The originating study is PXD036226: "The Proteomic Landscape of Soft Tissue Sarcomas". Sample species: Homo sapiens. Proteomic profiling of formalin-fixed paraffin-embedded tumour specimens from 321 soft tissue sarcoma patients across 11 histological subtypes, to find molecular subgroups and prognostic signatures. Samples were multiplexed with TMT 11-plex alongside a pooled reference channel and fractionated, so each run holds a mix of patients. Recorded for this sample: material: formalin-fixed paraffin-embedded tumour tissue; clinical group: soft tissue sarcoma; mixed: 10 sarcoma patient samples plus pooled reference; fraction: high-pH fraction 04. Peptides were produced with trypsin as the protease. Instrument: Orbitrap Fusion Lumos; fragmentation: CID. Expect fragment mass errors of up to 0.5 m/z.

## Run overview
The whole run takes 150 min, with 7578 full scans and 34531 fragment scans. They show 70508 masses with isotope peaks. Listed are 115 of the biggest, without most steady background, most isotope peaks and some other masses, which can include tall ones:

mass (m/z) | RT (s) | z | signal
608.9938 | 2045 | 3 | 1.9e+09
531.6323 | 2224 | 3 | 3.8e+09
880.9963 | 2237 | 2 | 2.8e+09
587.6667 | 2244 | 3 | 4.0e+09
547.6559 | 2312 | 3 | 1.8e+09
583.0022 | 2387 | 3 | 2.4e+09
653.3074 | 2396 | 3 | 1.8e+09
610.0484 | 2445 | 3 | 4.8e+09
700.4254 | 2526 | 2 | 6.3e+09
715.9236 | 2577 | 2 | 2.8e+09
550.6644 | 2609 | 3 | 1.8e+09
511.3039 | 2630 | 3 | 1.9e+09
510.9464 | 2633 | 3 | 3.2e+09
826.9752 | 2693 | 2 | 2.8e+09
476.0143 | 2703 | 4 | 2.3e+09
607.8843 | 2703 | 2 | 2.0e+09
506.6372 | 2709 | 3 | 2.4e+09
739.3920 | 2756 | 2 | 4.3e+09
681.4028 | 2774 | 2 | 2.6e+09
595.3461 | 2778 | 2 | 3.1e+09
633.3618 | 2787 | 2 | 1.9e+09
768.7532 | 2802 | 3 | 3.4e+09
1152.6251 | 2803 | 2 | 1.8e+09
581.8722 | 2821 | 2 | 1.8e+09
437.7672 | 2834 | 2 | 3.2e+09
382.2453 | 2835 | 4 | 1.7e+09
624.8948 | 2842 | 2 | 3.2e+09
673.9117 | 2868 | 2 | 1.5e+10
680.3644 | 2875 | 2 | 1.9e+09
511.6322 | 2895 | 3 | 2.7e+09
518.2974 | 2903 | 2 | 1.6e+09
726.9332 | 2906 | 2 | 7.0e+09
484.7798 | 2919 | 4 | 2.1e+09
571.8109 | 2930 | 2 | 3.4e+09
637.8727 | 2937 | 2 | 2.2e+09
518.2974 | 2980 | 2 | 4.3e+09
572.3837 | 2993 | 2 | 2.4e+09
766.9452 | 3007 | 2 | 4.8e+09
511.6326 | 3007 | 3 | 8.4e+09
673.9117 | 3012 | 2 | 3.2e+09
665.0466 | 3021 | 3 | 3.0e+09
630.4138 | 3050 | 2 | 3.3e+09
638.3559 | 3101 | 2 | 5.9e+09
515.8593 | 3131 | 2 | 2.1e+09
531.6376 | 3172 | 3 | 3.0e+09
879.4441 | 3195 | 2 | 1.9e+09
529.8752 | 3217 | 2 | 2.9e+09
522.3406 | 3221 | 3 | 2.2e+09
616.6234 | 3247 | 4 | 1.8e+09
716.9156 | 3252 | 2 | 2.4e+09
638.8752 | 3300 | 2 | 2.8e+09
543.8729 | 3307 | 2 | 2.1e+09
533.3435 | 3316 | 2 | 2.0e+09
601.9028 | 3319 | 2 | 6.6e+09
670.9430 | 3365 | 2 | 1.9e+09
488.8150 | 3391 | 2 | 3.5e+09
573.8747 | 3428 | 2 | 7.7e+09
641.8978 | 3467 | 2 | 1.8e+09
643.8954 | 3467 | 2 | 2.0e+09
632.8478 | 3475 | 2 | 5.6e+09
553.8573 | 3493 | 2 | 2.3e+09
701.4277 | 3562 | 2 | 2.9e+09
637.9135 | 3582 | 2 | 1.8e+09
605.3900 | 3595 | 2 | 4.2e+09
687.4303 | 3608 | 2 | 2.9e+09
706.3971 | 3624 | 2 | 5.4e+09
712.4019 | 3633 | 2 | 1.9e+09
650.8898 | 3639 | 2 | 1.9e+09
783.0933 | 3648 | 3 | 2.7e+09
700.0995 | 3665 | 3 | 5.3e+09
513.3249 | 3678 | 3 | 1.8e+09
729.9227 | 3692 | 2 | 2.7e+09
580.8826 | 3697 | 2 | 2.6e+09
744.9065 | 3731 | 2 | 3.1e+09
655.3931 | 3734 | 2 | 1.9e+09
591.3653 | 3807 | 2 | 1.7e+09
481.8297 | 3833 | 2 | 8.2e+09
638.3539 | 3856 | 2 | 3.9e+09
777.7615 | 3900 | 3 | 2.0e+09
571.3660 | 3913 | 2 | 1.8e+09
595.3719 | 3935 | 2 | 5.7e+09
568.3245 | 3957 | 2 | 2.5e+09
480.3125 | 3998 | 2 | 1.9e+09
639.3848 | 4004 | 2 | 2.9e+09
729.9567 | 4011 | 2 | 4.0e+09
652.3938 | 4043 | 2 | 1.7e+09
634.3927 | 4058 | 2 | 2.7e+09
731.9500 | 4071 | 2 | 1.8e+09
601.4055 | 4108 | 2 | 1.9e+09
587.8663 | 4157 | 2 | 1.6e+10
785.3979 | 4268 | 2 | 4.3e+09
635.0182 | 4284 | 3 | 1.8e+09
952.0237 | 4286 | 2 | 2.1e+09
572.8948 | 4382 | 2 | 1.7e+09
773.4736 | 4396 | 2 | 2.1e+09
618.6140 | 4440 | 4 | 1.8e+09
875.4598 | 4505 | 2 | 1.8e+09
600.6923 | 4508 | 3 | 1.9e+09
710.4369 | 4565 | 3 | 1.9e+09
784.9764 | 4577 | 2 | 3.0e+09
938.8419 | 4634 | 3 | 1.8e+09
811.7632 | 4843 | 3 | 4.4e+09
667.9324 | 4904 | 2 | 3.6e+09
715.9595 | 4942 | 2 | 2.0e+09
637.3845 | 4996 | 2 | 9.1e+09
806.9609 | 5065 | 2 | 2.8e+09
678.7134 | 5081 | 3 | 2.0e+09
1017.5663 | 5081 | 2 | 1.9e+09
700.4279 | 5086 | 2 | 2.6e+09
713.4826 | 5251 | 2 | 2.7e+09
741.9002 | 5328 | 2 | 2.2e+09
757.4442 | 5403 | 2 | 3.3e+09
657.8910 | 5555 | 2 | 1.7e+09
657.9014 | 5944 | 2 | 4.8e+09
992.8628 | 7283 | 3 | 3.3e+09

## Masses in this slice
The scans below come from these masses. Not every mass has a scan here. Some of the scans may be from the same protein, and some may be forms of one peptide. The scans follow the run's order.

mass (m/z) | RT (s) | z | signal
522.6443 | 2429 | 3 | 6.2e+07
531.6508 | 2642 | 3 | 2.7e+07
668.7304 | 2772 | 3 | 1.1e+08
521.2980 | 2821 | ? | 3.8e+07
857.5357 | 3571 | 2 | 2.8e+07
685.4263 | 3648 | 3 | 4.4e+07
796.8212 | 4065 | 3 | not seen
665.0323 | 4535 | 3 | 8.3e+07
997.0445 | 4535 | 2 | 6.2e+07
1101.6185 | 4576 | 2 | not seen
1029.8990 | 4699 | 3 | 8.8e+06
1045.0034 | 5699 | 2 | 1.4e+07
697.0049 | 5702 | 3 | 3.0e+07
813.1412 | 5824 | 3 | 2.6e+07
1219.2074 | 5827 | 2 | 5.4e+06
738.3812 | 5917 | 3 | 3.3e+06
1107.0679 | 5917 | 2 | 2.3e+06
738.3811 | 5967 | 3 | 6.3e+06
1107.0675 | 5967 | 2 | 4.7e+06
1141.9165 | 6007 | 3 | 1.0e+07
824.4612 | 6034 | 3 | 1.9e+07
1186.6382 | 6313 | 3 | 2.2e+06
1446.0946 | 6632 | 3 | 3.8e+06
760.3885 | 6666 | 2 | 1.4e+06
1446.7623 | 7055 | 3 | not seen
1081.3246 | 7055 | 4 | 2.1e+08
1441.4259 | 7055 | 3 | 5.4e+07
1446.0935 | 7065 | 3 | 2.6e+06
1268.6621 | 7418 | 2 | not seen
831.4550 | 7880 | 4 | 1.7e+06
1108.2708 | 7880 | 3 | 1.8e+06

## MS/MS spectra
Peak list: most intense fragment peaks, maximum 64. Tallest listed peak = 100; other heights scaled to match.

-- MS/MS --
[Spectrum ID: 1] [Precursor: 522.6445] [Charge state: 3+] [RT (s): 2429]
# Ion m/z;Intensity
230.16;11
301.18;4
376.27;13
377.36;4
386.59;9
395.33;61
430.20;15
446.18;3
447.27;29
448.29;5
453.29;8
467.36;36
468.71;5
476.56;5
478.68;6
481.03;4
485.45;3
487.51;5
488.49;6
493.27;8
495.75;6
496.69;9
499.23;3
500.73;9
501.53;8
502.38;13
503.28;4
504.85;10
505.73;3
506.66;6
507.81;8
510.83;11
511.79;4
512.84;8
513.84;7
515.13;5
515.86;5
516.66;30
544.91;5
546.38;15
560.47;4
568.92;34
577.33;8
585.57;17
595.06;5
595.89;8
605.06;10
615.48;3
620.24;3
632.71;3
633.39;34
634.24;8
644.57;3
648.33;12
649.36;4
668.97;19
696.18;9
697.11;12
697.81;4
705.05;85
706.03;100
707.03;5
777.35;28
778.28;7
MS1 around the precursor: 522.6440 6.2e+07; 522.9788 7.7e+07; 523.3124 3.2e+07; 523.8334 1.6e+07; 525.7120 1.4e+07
Annotation:
  376.27 y1
  447.27 y2
  546.38 y3
  633.39 y4
  395.33 y5++
  568.92 y8++
  301.18 b1
  430.20 b2
  577.33 b3
  648.33 b4
  777.35 b5
  467.36 b6++
  510.83 b7++
  595.89 b9++
  516.66 precursor-H2O+++
  377.36 y1 isotope
  448.29 y2 isotope
  634.24 y4 isotope
  649.36 b4 isotope
  778.28 b5 isotope
Candidate sequences:
- (tmt)-AEFAERSVAK(tmt) | 0.99

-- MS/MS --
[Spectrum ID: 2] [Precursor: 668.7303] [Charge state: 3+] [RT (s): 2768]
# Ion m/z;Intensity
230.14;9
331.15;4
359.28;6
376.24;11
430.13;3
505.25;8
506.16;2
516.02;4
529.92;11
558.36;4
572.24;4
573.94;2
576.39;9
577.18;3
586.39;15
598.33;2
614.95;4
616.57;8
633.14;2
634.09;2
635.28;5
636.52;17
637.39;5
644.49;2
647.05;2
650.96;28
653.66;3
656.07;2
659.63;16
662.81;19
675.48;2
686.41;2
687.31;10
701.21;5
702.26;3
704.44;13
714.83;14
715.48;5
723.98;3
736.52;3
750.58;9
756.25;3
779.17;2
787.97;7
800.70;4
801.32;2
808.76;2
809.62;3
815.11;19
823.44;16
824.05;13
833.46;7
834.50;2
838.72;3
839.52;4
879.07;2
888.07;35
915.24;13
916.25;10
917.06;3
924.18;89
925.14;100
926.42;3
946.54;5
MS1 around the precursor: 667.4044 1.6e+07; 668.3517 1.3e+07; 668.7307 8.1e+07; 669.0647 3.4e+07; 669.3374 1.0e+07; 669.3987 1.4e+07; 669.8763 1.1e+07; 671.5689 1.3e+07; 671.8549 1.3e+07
Annotation:
  376.24 y1
  505.25 y2
  576.39 y3
  704.44 y4
  833.46 y5
  946.54 y6
  723.98 y8++
  787.97 y9++
  823.44 y10++
  529.92 b5++
  586.39 b6++
  650.96 b7++
  750.58 b9++
  815.11 b10++
  686.41 y4-H2O
  687.31 y4-NH3
  331.15 a1
  714.83 b8++ or y8-H2O++
  662.81 precursor-H2O+++
  506.16 y2 isotope
  834.50 y5 isotope
Candidate sequences:
- (tmt)-EAQE(me)K(tmt)LEQAEK(tmt) | 0.90

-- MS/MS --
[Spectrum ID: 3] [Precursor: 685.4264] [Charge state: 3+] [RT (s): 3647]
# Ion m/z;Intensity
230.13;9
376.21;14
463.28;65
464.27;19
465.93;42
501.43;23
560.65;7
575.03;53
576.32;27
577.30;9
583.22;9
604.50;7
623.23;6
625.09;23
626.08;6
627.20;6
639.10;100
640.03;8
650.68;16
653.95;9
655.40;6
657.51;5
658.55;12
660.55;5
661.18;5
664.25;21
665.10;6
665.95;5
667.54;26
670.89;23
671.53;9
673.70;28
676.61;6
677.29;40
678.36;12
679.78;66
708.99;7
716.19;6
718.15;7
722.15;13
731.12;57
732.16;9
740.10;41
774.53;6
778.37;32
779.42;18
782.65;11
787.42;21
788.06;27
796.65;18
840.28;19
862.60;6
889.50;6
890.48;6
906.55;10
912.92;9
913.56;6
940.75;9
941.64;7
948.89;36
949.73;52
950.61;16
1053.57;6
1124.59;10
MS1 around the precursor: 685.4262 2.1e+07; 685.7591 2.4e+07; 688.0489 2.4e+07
Annotation:
  376.21 y1
  463.28 y2
  576.32 y3
  677.29 y4
  778.37 y5
  906.55 y6
  1053.57 y7
  1124.59 y8
  862.60 y11++
  787.42 b3
  465.93 b4++
  501.43 b5++
  575.03 b6++
  639.10 b7++
  740.10 b9++
  796.65 b10++
  840.28 b11++
  889.50 y6-NH3
  913.56 b4-NH3
  464.27 y2 isotope
  577.30 y3 isotope
  678.36 y4 isotope
  779.42 y5 isotope
Candidate sequences:
- (tmt)-TK(tmt)VE(me)AFQTTISK(tmt) | 0.90

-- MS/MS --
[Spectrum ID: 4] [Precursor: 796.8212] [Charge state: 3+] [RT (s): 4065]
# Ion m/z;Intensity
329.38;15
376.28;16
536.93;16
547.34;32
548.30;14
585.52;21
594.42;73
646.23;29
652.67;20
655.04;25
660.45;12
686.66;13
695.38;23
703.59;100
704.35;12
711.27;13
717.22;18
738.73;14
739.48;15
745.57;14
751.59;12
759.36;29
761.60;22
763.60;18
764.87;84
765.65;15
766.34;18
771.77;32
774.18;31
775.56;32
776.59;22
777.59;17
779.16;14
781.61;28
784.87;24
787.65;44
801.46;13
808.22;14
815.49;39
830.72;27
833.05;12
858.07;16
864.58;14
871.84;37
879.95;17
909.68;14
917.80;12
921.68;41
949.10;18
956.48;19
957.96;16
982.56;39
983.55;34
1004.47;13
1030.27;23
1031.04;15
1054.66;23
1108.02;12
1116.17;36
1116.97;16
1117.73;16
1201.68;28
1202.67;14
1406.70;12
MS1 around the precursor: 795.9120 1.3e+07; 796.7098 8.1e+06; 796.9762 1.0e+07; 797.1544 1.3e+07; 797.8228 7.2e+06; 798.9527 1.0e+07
Annotation:
  376.28 y1
  547.34 y3
  646.23 y4
  759.36 y5
  1054.66 y8
  1201.68 y9
  329.38 b1
  801.46 b3
  536.93 b5++
  594.42 b6++
  766.34 b9++
  815.49 b10++
  871.84 b11++
  921.68 b12++
  548.30 y3 isotope
  1202.67 y9 isotope
Candidate sequences:
- (tmt)-VK(tmt)DRDDFPVVLVGNK(tmt) | 0.99

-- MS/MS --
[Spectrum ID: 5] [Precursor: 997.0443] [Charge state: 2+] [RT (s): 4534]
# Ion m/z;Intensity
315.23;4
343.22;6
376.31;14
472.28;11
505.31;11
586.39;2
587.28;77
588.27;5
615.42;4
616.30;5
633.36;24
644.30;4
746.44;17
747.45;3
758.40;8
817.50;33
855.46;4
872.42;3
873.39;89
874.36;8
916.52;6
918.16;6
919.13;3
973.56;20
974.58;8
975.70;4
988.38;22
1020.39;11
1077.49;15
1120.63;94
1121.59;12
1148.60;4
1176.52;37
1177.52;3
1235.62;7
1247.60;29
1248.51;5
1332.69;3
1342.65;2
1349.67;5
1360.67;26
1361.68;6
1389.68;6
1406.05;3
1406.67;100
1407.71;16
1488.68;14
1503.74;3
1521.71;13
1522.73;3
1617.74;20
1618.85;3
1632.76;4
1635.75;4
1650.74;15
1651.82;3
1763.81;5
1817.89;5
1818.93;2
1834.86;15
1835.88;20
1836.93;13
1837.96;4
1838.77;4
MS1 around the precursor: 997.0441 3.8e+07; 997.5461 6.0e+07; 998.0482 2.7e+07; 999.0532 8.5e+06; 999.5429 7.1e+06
Annotation:
  376.31 y1
  505.31 y2
  633.36 y3
  746.44 y4
  817.50 y5
  916.52 y6
  973.56 y7
  1120.63 y8
  1235.62 y9
  1349.67 y10
  1406.67 y11
  1521.71 y12
  1650.74 y13
  343.22 b1
  472.28 b2
  587.28 b3
  644.30 b4
  758.40 b5
  873.39 b6
  1020.39 b7
  1077.49 b8
  1176.52 b9
  1247.60 b10
  1360.67 b11
  1488.68 b12
  1617.74 b13
  615.42 y3-H2O
  1389.68 y11-NH3
  1503.74 y12-H2O
  1632.76 y13-H2O
  855.46 b6-H2O
  1342.65 b11-H2O
  315.23 a1
  1148.60 a9
  588.27 b3 isotope
  747.45 y4 isotope
  874.36 b6 isotope
  974.58 y7 isotope
  1121.59 y8 isotope
  1177.52 b9 isotope
  1248.51 b10 isotope
  1361.68 b11 isotope
  1407.71 y11 isotope
  1522.73 y12 isotope
  1618.85 b13 isotope
  1651.82 y13 isotope
Candidate sequences:
- (tmt)-IEDGNDFGVAIQEK(tmt) | 0.99

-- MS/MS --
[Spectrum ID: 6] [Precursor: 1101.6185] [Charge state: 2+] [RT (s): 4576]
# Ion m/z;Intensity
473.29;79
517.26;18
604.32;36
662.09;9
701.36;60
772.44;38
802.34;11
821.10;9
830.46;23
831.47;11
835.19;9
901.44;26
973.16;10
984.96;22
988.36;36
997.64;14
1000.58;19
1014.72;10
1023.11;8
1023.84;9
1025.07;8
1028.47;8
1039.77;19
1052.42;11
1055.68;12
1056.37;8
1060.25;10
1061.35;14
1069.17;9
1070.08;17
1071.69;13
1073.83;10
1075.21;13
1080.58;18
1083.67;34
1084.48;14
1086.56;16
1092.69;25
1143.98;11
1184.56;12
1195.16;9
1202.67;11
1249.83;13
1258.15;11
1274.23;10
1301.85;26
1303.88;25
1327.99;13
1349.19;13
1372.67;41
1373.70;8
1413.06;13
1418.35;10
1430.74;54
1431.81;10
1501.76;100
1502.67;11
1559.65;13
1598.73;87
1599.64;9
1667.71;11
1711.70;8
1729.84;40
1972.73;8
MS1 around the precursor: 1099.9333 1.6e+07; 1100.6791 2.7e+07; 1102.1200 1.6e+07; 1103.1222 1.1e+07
Annotation:
  473.29 y2
  772.44 y5
  901.44 y6
  1000.58 y7
  1372.67 y11
  1501.76 y12
  1598.73 y13
  517.26 b3
  830.46 b6
  988.36 b8
  1202.67 b10
  1430.74 b12
  1729.84 b15
  1184.56 b10-H2O
  1711.70 b15-H2O
  802.34 a6
  604.32 y3 or b4
  701.36 y4 or b5
  1092.69 precursor-H2O++
  831.47 b6 isotope
  1373.70 y11 isotope
  1431.81 b12 isotope
  1502.67 y12 isotope
  1599.64 y13 isotope
Candidate sequences:
- (tmt)-SSLSPEGTLTVEAPMPK(tmt) | 0.99

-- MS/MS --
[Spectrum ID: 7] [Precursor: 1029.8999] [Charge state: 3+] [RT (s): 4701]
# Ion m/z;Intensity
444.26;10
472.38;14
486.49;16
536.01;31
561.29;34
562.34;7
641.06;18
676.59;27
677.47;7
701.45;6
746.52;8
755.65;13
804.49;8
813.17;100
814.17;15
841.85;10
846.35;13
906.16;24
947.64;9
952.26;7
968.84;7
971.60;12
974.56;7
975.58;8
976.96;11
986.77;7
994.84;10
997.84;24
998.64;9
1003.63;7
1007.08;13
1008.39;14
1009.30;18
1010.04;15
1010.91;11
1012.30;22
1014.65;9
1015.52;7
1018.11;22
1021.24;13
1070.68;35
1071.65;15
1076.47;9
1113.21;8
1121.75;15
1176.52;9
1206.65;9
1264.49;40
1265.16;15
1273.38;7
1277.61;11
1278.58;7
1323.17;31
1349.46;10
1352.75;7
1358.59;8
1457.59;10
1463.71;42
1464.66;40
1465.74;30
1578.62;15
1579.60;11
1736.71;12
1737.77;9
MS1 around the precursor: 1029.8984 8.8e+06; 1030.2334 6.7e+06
Annotation: -
Candidate sequences: not identified

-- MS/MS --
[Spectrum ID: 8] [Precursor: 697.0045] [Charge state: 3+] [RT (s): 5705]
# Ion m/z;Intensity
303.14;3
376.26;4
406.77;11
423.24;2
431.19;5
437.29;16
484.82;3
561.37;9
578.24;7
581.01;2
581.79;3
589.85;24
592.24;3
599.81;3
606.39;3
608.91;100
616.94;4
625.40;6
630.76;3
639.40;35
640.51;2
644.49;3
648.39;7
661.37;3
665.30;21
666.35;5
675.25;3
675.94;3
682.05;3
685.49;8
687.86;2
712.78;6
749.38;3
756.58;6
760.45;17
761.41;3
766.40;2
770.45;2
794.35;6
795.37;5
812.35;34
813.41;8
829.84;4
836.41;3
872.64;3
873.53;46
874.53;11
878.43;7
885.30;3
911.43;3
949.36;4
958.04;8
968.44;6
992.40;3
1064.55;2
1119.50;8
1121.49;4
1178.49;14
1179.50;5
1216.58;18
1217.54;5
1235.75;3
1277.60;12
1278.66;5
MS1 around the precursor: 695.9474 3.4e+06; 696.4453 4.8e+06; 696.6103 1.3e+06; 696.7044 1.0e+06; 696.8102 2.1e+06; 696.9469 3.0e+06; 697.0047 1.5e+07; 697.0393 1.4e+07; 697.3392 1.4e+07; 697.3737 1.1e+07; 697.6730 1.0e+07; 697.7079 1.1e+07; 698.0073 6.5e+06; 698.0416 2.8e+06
Annotation:
  303.14 y2
  431.19 y3
  578.24 y4
  665.30 y5
  812.35 y6
  406.77 y6++
  911.43 y7
  968.44 y8
  484.82 y8++
  606.39 y10++
  749.38 b3
  878.43 b4
  992.40 b5
  1121.49 b6
  1178.49 b7
  589.85 b7++
  1277.60 b8
  639.40 b8++
  712.78 b9++
  829.84 b11++
  958.04 b13++
  794.35 y6-H2O
  561.37 b6++ or y4-NH3
  666.35 y5 isotope
  813.41 y6 isotope
  1179.50 b7 isotope
  1278.66 b8 isotope
Candidate sequences:
- (tmt)-FWWENEGVFSM(ox)QQR | 0.99

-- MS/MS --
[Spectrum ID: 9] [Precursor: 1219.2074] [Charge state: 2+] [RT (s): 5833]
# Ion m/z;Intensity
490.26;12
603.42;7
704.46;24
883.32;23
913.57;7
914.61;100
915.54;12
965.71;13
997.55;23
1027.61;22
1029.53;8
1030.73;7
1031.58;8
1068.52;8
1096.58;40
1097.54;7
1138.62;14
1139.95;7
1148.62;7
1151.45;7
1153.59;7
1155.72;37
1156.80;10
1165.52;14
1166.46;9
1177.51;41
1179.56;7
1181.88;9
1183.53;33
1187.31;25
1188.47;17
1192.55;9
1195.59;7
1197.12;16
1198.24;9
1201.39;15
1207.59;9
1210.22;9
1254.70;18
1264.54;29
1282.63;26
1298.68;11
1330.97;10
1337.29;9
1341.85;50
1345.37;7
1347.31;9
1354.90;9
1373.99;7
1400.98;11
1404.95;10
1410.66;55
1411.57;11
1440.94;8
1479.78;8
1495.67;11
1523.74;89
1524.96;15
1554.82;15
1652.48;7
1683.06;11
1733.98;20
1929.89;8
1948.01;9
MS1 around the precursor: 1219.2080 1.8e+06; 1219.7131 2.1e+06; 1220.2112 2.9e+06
Annotation:
  490.26 y2
  603.42 y3
  704.46 y4
  914.61 y6
  1027.61 y7
  1155.72 y8
  1254.70 y9
  1341.85 y10
  1440.94 y11
  1554.82 y12
  1683.06 y13
  883.32 b6
  997.55 b7
  1096.58 b8
  1183.53 b9
  1282.63 b10
  1410.66 b11
  1523.74 b12
  1733.98 b14
  1948.01 b16
  1138.62 y8-NH3
  1165.52 b9-H2O
  1264.54 b10-H2O
  1929.89 b16-H2O
  1068.52 a8
  1210.22 precursor-H2O++
  915.54 y6 isotope
  1097.54 b8 isotope
  1156.80 y8 isotope
  1166.46 b9-H2O isotope
  1411.57 b11 isotope
Candidate sequences:
- (tmt)-YGGTFQNVSVQLPITLNK(tmt) | 0.99

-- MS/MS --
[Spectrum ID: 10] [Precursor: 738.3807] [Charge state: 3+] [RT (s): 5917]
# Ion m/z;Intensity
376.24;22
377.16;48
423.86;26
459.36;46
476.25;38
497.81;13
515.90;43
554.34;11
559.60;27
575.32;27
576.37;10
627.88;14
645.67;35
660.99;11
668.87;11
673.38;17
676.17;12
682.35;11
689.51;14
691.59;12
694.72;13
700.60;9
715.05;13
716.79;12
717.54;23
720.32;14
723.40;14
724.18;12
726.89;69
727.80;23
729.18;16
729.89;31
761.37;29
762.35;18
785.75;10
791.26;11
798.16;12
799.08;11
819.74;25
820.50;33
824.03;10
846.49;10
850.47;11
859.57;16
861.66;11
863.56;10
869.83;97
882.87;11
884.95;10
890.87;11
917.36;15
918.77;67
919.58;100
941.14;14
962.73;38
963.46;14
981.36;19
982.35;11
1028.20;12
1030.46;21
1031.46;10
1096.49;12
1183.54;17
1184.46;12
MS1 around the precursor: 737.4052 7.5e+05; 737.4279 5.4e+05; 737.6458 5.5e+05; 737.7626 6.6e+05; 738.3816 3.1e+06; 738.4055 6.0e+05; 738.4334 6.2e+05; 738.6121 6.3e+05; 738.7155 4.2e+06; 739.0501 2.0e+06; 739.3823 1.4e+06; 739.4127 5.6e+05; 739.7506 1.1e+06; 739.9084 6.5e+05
Annotation:
  377.16 y3
  476.25 y4
  575.32 y5
  761.37 y6
  981.36 y8
  1096.49 y9
  1183.54 y10
  720.32 y13++
  846.49 b6
  459.36 b7++
  1030.46 b8
  515.90 b8++
  645.67 b11++
  726.89 b12++
  869.83 b14++
  918.77 b15++
  962.73 b16++
  963.46 y8-H2O
  576.37 y5 isotope
  762.35 y6 isotope
  982.35 y8 isotope
  1031.46 b8 isotope
  1184.46 y10 isotope
Candidate sequences:
- (tmt)-AYPDVAALSDGYWVVSN(deam)R | 0.90

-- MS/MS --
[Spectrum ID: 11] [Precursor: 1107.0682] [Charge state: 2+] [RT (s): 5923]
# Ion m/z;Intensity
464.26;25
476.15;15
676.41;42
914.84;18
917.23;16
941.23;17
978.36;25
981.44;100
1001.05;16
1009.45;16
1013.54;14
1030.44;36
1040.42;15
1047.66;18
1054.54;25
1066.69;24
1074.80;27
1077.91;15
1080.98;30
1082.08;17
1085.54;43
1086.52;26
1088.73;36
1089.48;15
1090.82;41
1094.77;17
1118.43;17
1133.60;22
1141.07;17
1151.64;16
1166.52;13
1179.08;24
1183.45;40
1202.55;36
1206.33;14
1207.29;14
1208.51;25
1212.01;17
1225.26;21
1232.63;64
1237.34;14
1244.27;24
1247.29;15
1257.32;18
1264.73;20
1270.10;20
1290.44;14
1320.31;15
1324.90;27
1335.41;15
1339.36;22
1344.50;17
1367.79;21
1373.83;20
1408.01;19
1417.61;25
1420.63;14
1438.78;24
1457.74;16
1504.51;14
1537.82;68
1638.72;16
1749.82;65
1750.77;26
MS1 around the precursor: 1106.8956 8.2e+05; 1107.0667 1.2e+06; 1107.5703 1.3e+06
Same neutral mass as scan 10, at another charge and at about the same time. Recurring here: scan 10's b8, y4, y8 and y10.
Annotation:
  476.15 y4
  981.44 y8
  1183.45 y10
  1367.79 y12
  1438.78 y13
  1537.82 y14
  1749.82 y16
  464.26 b2
  676.41 b4
  1030.44 b8
  1232.63 b10
  1638.72 b13
  1166.52 y10-NH3
  1420.63 y13-H2O
  1750.77 y16 isotope
Candidate sequences:
- (tmt)-AYPDVAALSDGYWVVSN(deam)R | 0.90

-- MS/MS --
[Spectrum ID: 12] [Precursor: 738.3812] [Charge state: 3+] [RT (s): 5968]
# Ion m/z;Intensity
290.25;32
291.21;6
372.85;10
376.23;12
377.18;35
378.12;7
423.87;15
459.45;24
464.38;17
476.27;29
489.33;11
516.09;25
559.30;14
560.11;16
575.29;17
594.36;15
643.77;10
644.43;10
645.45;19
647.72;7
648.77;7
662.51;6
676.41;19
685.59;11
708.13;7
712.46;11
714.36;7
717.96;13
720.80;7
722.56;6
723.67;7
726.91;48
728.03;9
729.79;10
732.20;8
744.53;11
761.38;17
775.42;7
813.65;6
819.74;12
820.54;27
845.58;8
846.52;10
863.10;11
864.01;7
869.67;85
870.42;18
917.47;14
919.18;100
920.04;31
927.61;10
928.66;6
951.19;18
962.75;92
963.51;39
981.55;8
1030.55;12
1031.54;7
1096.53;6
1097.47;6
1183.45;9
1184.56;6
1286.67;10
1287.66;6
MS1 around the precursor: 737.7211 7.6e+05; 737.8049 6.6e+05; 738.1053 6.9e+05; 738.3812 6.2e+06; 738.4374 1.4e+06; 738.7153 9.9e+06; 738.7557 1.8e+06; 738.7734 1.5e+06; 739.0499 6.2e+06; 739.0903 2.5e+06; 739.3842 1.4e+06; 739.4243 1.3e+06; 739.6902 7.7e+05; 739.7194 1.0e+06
The same neutral mass as scan 11, in a different charge state. Shared peaks include that scan's b2, b4, b8, y4, y8 and y10.
Annotation:
  290.25 y2
  377.18 y3
  476.27 y4
  575.29 y5
  761.38 y6
  981.55 y8
  1096.53 y9
  1183.45 y10
  648.77 y11++
  464.38 b2
  676.41 b4
  775.42 b5
  846.52 b6
  423.87 b6++
  917.47 b7
  459.45 b7++
  1030.55 b8
  559.30 b9++
  645.45 b11++
  726.91 b12++
  869.67 b14++
  919.18 b15++
  962.75 b16++
  717.96 b12-H2O++
  378.12 y3 isotope
  1031.54 b8 isotope
  1184.56 y10 isotope
Candidate sequences:
- (tmt)-AYPDVAALSDGYWVVSN(deam)R | 0.95

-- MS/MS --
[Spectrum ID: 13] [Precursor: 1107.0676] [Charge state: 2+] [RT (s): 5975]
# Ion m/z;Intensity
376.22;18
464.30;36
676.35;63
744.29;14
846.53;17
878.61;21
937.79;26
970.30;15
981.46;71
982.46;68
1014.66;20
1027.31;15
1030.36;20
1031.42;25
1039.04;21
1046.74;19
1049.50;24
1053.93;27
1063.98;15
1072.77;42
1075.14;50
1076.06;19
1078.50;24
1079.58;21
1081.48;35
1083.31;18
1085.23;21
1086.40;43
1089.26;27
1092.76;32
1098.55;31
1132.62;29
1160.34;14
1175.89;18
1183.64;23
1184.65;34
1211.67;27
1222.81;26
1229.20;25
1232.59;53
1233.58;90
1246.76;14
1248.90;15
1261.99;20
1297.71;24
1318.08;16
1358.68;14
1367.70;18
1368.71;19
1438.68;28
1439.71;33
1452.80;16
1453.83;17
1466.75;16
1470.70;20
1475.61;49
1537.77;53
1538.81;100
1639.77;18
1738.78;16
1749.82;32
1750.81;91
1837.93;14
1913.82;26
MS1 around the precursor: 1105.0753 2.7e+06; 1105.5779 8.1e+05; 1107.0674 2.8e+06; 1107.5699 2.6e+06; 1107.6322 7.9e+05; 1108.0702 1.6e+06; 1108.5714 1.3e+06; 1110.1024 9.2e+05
Annotation: -
Candidate sequences: no peptide assigned

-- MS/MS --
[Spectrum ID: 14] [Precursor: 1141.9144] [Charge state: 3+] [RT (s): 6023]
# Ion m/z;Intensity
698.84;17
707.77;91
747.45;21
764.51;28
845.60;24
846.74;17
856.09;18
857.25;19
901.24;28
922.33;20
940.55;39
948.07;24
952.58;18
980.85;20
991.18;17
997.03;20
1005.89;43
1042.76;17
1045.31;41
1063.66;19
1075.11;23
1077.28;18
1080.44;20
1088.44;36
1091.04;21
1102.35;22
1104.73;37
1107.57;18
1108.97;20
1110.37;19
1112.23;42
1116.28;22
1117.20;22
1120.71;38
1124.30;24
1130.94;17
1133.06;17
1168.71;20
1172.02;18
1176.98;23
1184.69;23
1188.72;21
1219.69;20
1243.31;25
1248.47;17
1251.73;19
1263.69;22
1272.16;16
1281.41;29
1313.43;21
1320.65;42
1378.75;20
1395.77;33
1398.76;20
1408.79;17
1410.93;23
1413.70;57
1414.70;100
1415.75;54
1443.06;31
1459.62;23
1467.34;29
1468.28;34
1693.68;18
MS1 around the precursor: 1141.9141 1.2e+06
Annotation:
  845.60 y5
  1188.72 y8
  1413.70 y10
  857.25 y12++
  1130.94 y17++
  1251.73 y19++
  747.45 b5
  856.09 b14++
  1005.89 b16++
  1410.93 b23++
  1467.34 b24++
  940.55 y6-H2O
  1045.31 b17-H2O++
Candidate sequences:
- (tmt)-VEMGTSSQNDVDMSWIPQETLNQINK(tmt) picked at isotope +1 | 0.60

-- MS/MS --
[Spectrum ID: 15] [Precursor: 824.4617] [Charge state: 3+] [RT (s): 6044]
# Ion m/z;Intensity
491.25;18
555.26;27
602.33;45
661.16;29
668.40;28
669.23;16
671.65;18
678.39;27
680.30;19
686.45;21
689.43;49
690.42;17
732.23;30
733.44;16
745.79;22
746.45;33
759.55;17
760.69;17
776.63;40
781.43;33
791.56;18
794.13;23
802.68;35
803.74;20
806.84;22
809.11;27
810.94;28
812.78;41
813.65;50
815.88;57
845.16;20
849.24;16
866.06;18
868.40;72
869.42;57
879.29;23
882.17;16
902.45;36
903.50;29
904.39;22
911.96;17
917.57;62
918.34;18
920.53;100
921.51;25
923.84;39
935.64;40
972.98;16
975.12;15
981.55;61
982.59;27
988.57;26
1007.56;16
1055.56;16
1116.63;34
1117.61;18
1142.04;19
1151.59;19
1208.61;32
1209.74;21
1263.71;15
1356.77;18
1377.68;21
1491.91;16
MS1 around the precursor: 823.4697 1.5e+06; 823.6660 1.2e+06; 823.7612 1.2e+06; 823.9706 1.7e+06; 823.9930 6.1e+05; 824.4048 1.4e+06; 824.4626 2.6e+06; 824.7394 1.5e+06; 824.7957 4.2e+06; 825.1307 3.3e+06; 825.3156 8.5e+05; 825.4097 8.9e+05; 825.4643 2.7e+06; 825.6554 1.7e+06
Annotation:
  555.26 y4
  668.40 y5
  781.43 y6
  868.40 y7
  981.55 y8
  491.25 y8++
  1151.59 y10
  1208.61 y11
  678.39 y12++
  776.63 y14++
  732.23 b6
  920.53 b8
  1116.63 b10
  1263.71 b11
  1377.68 b13
  689.43 b13++
  745.79 b14++
  802.68 b15++
  902.45 b17++ or b8-H2O
  921.51 b8 isotope
  982.59 y8 isotope
  1117.61 b10 isotope
  1209.74 y11 isotope
Candidate sequences:
- (tmt)-VSGTSASTPVFGGILSLINEHR | 0.99

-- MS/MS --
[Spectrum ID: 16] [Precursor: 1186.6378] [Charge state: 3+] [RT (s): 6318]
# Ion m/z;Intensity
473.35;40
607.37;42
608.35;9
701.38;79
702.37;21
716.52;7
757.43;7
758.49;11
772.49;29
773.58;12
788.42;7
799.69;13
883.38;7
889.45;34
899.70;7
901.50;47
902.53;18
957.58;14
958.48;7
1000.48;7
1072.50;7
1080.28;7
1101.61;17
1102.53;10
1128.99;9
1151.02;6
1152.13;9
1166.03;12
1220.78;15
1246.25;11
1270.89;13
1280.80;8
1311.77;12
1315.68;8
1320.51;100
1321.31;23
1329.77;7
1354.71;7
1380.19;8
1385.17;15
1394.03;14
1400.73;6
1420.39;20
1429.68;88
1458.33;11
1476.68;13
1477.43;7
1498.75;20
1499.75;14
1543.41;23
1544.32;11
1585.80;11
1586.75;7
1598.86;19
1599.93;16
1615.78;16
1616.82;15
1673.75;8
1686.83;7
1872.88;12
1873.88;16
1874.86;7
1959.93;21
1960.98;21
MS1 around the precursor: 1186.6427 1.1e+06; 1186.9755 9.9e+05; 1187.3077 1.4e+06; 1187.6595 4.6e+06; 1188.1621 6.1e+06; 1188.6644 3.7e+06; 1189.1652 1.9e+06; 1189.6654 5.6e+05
Compared with scan 6, the neutral mass is about 1355.67 Da heavier. Shared peaks include scan 6's y2, y5, y6, y7 and y13. Moved by the same mass: scan 6's b3 to 1872.88 (b16 here).
Annotation:
  473.35 y2
  701.38 y4
  772.49 y5
  901.50 y6
  1000.48 y7
  1101.61 y8
  1315.68 y10
  1598.86 y13
  1080.28 y19++
  1476.68 y27++
  607.37 b3
  957.58 b7
  1072.50 b8
  1498.75 b12
  1585.80 b13
  1872.88 b16
  1959.93 b17
  1394.03 b25++
  1429.68 b26++
  1543.41 b28++
  883.38 y6-H2O
  1354.71 y11-H2O
  1270.89 b23-H2O++
  1320.51 b24-H2O++
  1420.39 b26-H2O++
  1385.17 b25-H2O++ or b25-NH3++
  608.35 b3 isotope
  702.37 y4 isotope
  773.58 y5 isotope
  902.53 y6 isotope
  958.48 b7 isotope
  1102.53 y8 isotope
  1499.75 b12 isotope
  1586.75 b13 isotope
  1599.93 y13 isotope
  1873.88 b16 isotope
  1960.98 b17 isotope
Candidate sequences:
- (tmt)-YTLPPGVDPTQ(deam)VSSSLSPEGTLTVEAPMPK(tmt) | 0.95

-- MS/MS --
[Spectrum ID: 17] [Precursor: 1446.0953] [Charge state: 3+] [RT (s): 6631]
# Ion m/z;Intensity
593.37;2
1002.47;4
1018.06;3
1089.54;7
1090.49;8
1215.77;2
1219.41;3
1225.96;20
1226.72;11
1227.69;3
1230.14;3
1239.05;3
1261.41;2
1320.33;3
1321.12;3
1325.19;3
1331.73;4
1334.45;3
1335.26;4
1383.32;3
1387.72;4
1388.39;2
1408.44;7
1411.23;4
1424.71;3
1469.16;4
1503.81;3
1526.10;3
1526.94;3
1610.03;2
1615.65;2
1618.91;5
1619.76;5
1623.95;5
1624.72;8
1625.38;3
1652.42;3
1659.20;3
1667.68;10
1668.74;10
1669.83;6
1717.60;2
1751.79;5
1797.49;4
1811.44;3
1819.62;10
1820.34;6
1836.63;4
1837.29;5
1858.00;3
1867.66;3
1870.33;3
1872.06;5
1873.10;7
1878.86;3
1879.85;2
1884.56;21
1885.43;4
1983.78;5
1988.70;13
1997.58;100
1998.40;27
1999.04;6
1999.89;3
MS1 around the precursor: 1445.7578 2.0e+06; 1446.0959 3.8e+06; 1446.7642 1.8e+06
Annotation: -
Candidate sequences: no reliable match

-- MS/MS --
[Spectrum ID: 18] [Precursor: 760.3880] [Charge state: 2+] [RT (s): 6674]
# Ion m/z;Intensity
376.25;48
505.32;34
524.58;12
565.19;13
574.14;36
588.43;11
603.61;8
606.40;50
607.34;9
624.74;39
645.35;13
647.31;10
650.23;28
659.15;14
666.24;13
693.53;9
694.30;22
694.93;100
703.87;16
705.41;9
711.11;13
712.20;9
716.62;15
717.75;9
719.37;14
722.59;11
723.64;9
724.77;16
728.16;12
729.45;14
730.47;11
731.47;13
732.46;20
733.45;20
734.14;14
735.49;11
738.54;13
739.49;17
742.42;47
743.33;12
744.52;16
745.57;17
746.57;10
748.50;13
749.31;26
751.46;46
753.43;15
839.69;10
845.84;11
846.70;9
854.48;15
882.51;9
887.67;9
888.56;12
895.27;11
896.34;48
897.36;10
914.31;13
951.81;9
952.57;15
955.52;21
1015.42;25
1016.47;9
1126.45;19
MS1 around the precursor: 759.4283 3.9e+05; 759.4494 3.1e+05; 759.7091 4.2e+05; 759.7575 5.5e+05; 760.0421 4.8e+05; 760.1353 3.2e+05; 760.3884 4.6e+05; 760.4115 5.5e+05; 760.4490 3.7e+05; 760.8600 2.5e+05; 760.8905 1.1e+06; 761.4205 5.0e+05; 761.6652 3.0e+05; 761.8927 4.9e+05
Annotation:
  376.25 y1
  505.32 y2
  606.40 y3
  753.43 y4
  854.48 y5
  955.52 y6
  565.19 b4
  666.24 b5
  914.31 b7
  1015.42 b8
  749.31 b6-H2O
  896.34 b7-H2O
  1126.45 b9-H2O
  751.46 precursor-H2O++
  607.34 y3 isotope
  897.36 b7-H2O isotope
  1016.47 b8 isotope
Candidate sequences:
- (ac)-MDYLTTFTEK(tmt) | 0.99

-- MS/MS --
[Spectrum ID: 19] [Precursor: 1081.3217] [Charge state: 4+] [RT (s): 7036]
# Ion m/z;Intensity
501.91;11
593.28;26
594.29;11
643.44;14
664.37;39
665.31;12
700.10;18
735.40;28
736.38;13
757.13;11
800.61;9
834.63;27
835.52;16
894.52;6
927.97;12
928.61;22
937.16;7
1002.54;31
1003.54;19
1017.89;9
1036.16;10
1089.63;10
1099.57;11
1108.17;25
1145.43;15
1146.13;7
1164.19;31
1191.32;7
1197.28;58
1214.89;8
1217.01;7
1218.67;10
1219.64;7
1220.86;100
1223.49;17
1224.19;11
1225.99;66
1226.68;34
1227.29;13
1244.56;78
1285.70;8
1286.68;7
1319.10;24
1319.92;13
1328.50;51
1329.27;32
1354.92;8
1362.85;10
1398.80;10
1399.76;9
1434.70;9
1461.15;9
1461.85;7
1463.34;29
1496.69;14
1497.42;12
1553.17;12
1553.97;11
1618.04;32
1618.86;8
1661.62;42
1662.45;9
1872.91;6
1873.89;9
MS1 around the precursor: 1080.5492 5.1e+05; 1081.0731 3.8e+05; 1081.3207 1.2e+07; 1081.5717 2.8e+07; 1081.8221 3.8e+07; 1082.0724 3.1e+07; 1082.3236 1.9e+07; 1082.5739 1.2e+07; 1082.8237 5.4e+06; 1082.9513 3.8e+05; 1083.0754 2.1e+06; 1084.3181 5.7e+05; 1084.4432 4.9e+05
Annotation:
  593.28 y5
  664.37 y6
  735.40 y7
  1002.54 y10
  501.91 y10++
  1089.63 y11
  1218.67 y12
  1017.89 y20++
  1225.99 y24++
  1434.70 y28++
  1099.57 b7
  1285.70 b8
  643.44 b8++
  1398.80 b9
  700.10 b9++
  757.13 b11++
  800.61 b12++
  1872.91 b14
  1223.49 b19++
  1328.50 b21++
  1461.15 b24++
  1496.69 b25++
  1553.17 b26++
  834.63 y17++ or y8
  1319.10 y25++ or b21-H2O++
  594.29 y5 isotope
  665.31 y6 isotope
  736.38 y7 isotope
  1003.54 y10 isotope
  1219.64 y12 isotope
  1286.68 b8 isotope
  1399.76 b9 isotope
  1873.89 b14 isotope
Candidate sequences:
- (tmt)-LPEEWSQWLGGSSWPGYVRPLPPAAIESPAVAAPAYSR | 0.99

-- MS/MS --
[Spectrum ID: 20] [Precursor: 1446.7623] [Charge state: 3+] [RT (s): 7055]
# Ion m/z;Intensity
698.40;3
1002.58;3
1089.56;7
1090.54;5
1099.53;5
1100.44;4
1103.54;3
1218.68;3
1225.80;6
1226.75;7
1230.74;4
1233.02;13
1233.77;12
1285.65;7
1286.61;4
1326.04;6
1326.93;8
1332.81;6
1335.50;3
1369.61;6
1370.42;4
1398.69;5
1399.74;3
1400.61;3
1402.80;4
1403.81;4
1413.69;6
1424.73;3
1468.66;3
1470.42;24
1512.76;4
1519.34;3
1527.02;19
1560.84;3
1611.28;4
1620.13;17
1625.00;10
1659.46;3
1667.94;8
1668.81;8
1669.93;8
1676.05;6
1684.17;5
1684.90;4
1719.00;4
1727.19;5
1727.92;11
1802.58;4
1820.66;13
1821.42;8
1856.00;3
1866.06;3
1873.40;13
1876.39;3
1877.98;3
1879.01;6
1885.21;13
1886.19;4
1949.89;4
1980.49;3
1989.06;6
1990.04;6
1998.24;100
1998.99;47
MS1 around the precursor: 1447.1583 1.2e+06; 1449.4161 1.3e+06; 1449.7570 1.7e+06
Against scan 19, the neutral mass is about 16.01 Da heavier. Recurring here: that scan's b7, b8, b9, y10, y11 and y12. Shifted by that mass, divided by the ion's charge: that scan's b26++ to 1560.84.
Annotation:
  1002.58 y10
  1089.56 y11
  1218.68 y12
  1402.80 y14
  1667.94 y17
  1877.98 y19
  1413.69 y27++
  1527.02 y30++
  1620.13 y31++
  1727.92 y33++
  1820.66 y34++
  1885.21 y35++
  1949.89 y36++
  1998.24 y37++
  698.40 b4
  1099.53 b7
  1285.65 b8
  1398.69 b9
  1512.76 b11
  1560.84 b26++
  1802.58 b31++
  1873.40 b33++
  1856.00 b14-NH3
  1090.54 y11 isotope
  1100.44 b7 isotope
  1286.61 b8 isotope
  1399.74 b9 isotope
  1403.81 y14 isotope
Candidate sequences:
- (tmt)-LPEEWSQWLGGSSWP(ox)GYVRPLPPAAIESPAVAAPAYSR | 0.65

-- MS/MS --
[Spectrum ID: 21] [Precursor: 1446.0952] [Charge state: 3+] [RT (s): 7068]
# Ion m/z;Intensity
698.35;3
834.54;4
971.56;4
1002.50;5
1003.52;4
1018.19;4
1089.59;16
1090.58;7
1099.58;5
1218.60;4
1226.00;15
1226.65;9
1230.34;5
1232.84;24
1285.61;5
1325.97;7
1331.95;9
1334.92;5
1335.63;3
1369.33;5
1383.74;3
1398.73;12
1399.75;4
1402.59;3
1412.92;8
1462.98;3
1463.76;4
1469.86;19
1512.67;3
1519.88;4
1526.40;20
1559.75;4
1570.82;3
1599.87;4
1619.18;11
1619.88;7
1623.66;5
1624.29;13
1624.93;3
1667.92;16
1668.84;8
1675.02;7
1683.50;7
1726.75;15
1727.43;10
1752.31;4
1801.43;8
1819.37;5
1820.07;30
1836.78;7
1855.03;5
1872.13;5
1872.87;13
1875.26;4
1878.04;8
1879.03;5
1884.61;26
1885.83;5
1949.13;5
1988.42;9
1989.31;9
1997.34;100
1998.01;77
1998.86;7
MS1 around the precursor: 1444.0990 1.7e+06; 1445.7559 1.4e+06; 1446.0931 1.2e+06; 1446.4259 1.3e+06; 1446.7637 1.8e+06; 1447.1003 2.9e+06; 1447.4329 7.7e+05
Against scan 19, this peptide measures about 14.01 Da heavier. The peaks in common include that scan's b7, b8, b9, b14, y10, y11 and y12. Shifted by that mass, divided by the ion's charge: that scan's b19++ to 1230.34, b26++ to 1559.75, y24++ to 1232.84.
Annotation:
  1002.50 y10
  1089.59 y11
  1218.60 y12
  1570.82 y16
  1667.92 y17
  1878.04 y19
  1232.84 y24++
  1369.33 y26++
  1412.92 y27++
  1469.86 y29++
  1526.40 y30++
  1619.18 y31++
  1683.50 y32++
  1726.75 y33++
  1820.07 y34++
  1884.61 y35++
  1949.13 y36++
  1997.34 y37++
  698.35 b4
  971.56 b6
  1099.58 b7
  1285.61 b8
  1398.73 b9
  1512.67 b11
  1599.87 b12
  1872.87 b14
  1230.34 b19++
  1383.74 b22++
  1559.75 b26++
  1624.29 b27++
  1801.43 b31++
  1988.42 y37-H2O++
  1331.95 y37+++ or y13
  1003.52 y10 isotope
  1090.58 y11 isotope
  1399.75 b9 isotope
  1879.03 y19 isotope
Candidate sequences:
- (tmt)-LPEEWSQWLGGSSWPGYVR(me)PLPPAAIESPAVAAPAYSR | 0.80

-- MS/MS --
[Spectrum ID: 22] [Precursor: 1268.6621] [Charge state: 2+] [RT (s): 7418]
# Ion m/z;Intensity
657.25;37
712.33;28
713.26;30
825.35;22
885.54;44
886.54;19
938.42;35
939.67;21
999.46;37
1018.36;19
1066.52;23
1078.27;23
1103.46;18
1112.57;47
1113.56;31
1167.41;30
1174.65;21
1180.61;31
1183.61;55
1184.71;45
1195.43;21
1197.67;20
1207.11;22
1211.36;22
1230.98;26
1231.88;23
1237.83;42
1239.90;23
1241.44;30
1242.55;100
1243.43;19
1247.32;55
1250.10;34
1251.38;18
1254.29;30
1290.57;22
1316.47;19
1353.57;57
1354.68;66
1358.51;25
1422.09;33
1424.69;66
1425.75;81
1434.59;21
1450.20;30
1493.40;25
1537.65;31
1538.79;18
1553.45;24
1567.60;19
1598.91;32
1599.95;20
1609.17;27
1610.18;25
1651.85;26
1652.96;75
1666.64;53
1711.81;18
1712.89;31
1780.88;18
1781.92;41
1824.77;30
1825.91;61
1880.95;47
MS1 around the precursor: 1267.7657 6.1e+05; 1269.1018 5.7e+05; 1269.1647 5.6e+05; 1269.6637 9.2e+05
Annotation:
  712.33 y5
  825.35 y6
  938.42 y7
  1066.52 y8
  1353.57 y11
  1424.69 y12
  1537.65 y13
  1651.85 y14
  1780.88 y15
  657.25 b4
  885.54 b6
  999.46 b7
  1112.57 b8
  1183.61 b9
  1598.91 b13
  1711.81 b14
  886.54 b6 isotope
  1113.56 b8 isotope
  1184.71 b9 isotope
  1538.79 y13 isotope
  1599.95 b13 isotope
Candidate sequences:
- (tmt)-DPSQVENLASSLQLITEC(cam)FR | 0.99

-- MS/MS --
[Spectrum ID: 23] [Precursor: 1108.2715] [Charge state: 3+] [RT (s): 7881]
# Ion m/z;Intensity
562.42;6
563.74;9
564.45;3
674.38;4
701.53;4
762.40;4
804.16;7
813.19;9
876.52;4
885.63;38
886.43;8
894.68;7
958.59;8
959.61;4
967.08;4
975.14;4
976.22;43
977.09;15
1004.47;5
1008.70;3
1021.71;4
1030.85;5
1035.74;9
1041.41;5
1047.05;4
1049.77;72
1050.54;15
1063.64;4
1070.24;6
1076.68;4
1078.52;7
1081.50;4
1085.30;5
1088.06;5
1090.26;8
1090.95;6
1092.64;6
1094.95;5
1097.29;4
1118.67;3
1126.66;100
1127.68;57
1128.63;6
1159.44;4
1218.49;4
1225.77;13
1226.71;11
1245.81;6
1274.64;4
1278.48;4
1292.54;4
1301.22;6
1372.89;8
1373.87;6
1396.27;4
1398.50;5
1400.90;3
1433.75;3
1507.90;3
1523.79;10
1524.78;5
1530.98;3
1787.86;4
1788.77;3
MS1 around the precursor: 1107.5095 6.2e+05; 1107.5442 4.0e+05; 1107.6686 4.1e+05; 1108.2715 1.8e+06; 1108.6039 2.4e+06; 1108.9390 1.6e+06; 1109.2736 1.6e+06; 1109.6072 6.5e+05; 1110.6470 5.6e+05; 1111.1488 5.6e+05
Annotation:
  562.42 y3
  958.59 y6
  1126.66 y8
  563.74 y8++
  1225.77 y9
  1372.89 y10
  701.53 b5
  1004.47 b8
  1245.81 b10
  1523.79 b12
  762.40 b12++
  813.19 b13++
  1787.86 b14
  976.22 b15++
  1049.77 b16++
  885.63 b14-H2O++
  967.08 b15-H2O++
  959.61 y6 isotope
  1127.68 y8 isotope
  1226.71 y9 isotope
  1373.87 y10 isotope
  1524.78 b12 isotope
  1788.77 b14 isotope
Candidate sequences:
- (tmt)-IVTSASTDLQDYTYYFVPAPWLSVK(tmt) | 0.90

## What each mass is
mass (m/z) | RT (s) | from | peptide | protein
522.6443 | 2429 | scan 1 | (tmt)-AEFAERSVAK(tmt) | TPM2 (or a close relative)
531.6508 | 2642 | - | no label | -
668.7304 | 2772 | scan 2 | (tmt)-EAQE(me)K(tmt)LEQAEK(tmt) | TPM2
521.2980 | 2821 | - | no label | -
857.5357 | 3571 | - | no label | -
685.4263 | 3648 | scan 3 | (tmt)-TK(tmt)VE(me)AFQTTISK(tmt) | PSME2
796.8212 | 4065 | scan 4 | (tmt)-VK(tmt)DRDDFPVVLVGNK(tmt) | RRAS
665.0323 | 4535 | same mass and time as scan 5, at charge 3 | (tmt)-IEDGNDFGVAIQEK(tmt) | PSME2
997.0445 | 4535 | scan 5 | (tmt)-IEDGNDFGVAIQEK(tmt) | PSME2
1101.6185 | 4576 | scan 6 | (tmt)-SSLSPEGTLTVEAPMPK(tmt) | HSPB1
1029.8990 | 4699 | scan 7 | no label | -
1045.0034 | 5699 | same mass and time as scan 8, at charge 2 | (tmt)-FWWENEGVFSM(ox)QQR | MPO
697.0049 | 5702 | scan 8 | (tmt)-FWWENEGVFSM(ox)QQR | MPO
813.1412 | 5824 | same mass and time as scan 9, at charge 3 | (tmt)-YGGTFQNVSVQLPITLNK(tmt) | AP2A2
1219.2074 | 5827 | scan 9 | (tmt)-YGGTFQNVSVQLPITLNK(tmt) | AP2A2
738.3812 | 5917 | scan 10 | (tmt)-AYPDVAALSDGYWVVSN(deam)R | TPP1
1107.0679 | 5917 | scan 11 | (tmt)-AYPDVAALSDGYWVVSN(deam)R | TPP1
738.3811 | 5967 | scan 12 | (tmt)-AYPDVAALSDGYWVVSN(deam)R | TPP1
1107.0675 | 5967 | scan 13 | no label | -
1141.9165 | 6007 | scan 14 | (tmt)-VEMGTSSQNDVDMSWIPQETLNQINK(tmt) picked at isotope +1 (uncertain) | SSR1, if the peptide is right
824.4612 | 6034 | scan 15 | (tmt)-VSGTSASTPVFGGILSLINEHR | TPP1
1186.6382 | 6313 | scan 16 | (tmt)-YTLPPGVDPTQ(deam)VSSSLSPEGTLTVEAPMPK(tmt) | HSPB1
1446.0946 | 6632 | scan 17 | no label | -
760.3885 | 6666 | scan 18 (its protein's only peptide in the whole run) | (ac)-MDYLTTFTEK(tmt) | OXR1 (rests on one peptide)
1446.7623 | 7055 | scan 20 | (tmt)-LPEEWSQWLGGSSWP(ox)GYVRPLPPAAIESPAVAAPAYSR (uncertain) | HSPB1, if the peptide is right
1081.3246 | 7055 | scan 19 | (tmt)-LPEEWSQWLGGSSWPGYVRPLPPAAIESPAVAAPAYSR | HSPB1
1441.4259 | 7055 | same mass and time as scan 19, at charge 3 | (tmt)-LPEEWSQWLGGSSWPGYVRPLPPAAIESPAVAAPAYSR | HSPB1
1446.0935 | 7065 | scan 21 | (tmt)-LPEEWSQWLGGSSWPGYVR(me)PLPPAAIESPAVAAPAYSR (uncertain) | HSPB1, if the peptide is right
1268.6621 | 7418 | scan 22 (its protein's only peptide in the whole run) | (tmt)-DPSQVENLASSLQLITEC(cam)FR | ATXN10 (rests on one peptide)
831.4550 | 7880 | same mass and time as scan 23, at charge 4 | (tmt)-IVTSASTDLQDYTYYFVPAPWLSVK(tmt) | AP2A2
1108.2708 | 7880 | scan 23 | (tmt)-IVTSASTDLQDYTYYFVPAPWLSVK(tmt) | AP2A2

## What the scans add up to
- Scans 1 and 2: 2 peptides of Tropomyosin beta chain (TPM2, P07951). These scans cover residues 66-76 and 239-248 of its 284 residues. 1 of the peptides could also come from a close relative.
- Scans 3 and 5: 2 peptides of Proteasome activator complex subunit 2 (PSME2, Q9UL46). These scans cover residues 132-145 and 155-166 of its 239 residues.
- Scans 6, 16 and 19: 3 peptides of Heat shock protein beta-1 (HSPB1, P04792). These scans cover residues 38-75 and 142-171 of its 205 residues. Scans 20 and 21 may belong here too.
- Scans 9 and 23: 2 peptides of AP-2 complex subunit alpha-2 (AP2A2, O94973). These scans cover residues 236-260 and 808-825 of its 939 residues.
- Scans 10, 11, 12 and 15: 2 peptides of Tripeptidyl-peptidase 1 (TPP1, O14773). These scans cover residues 448-465 and 471-492 of its 563 residues.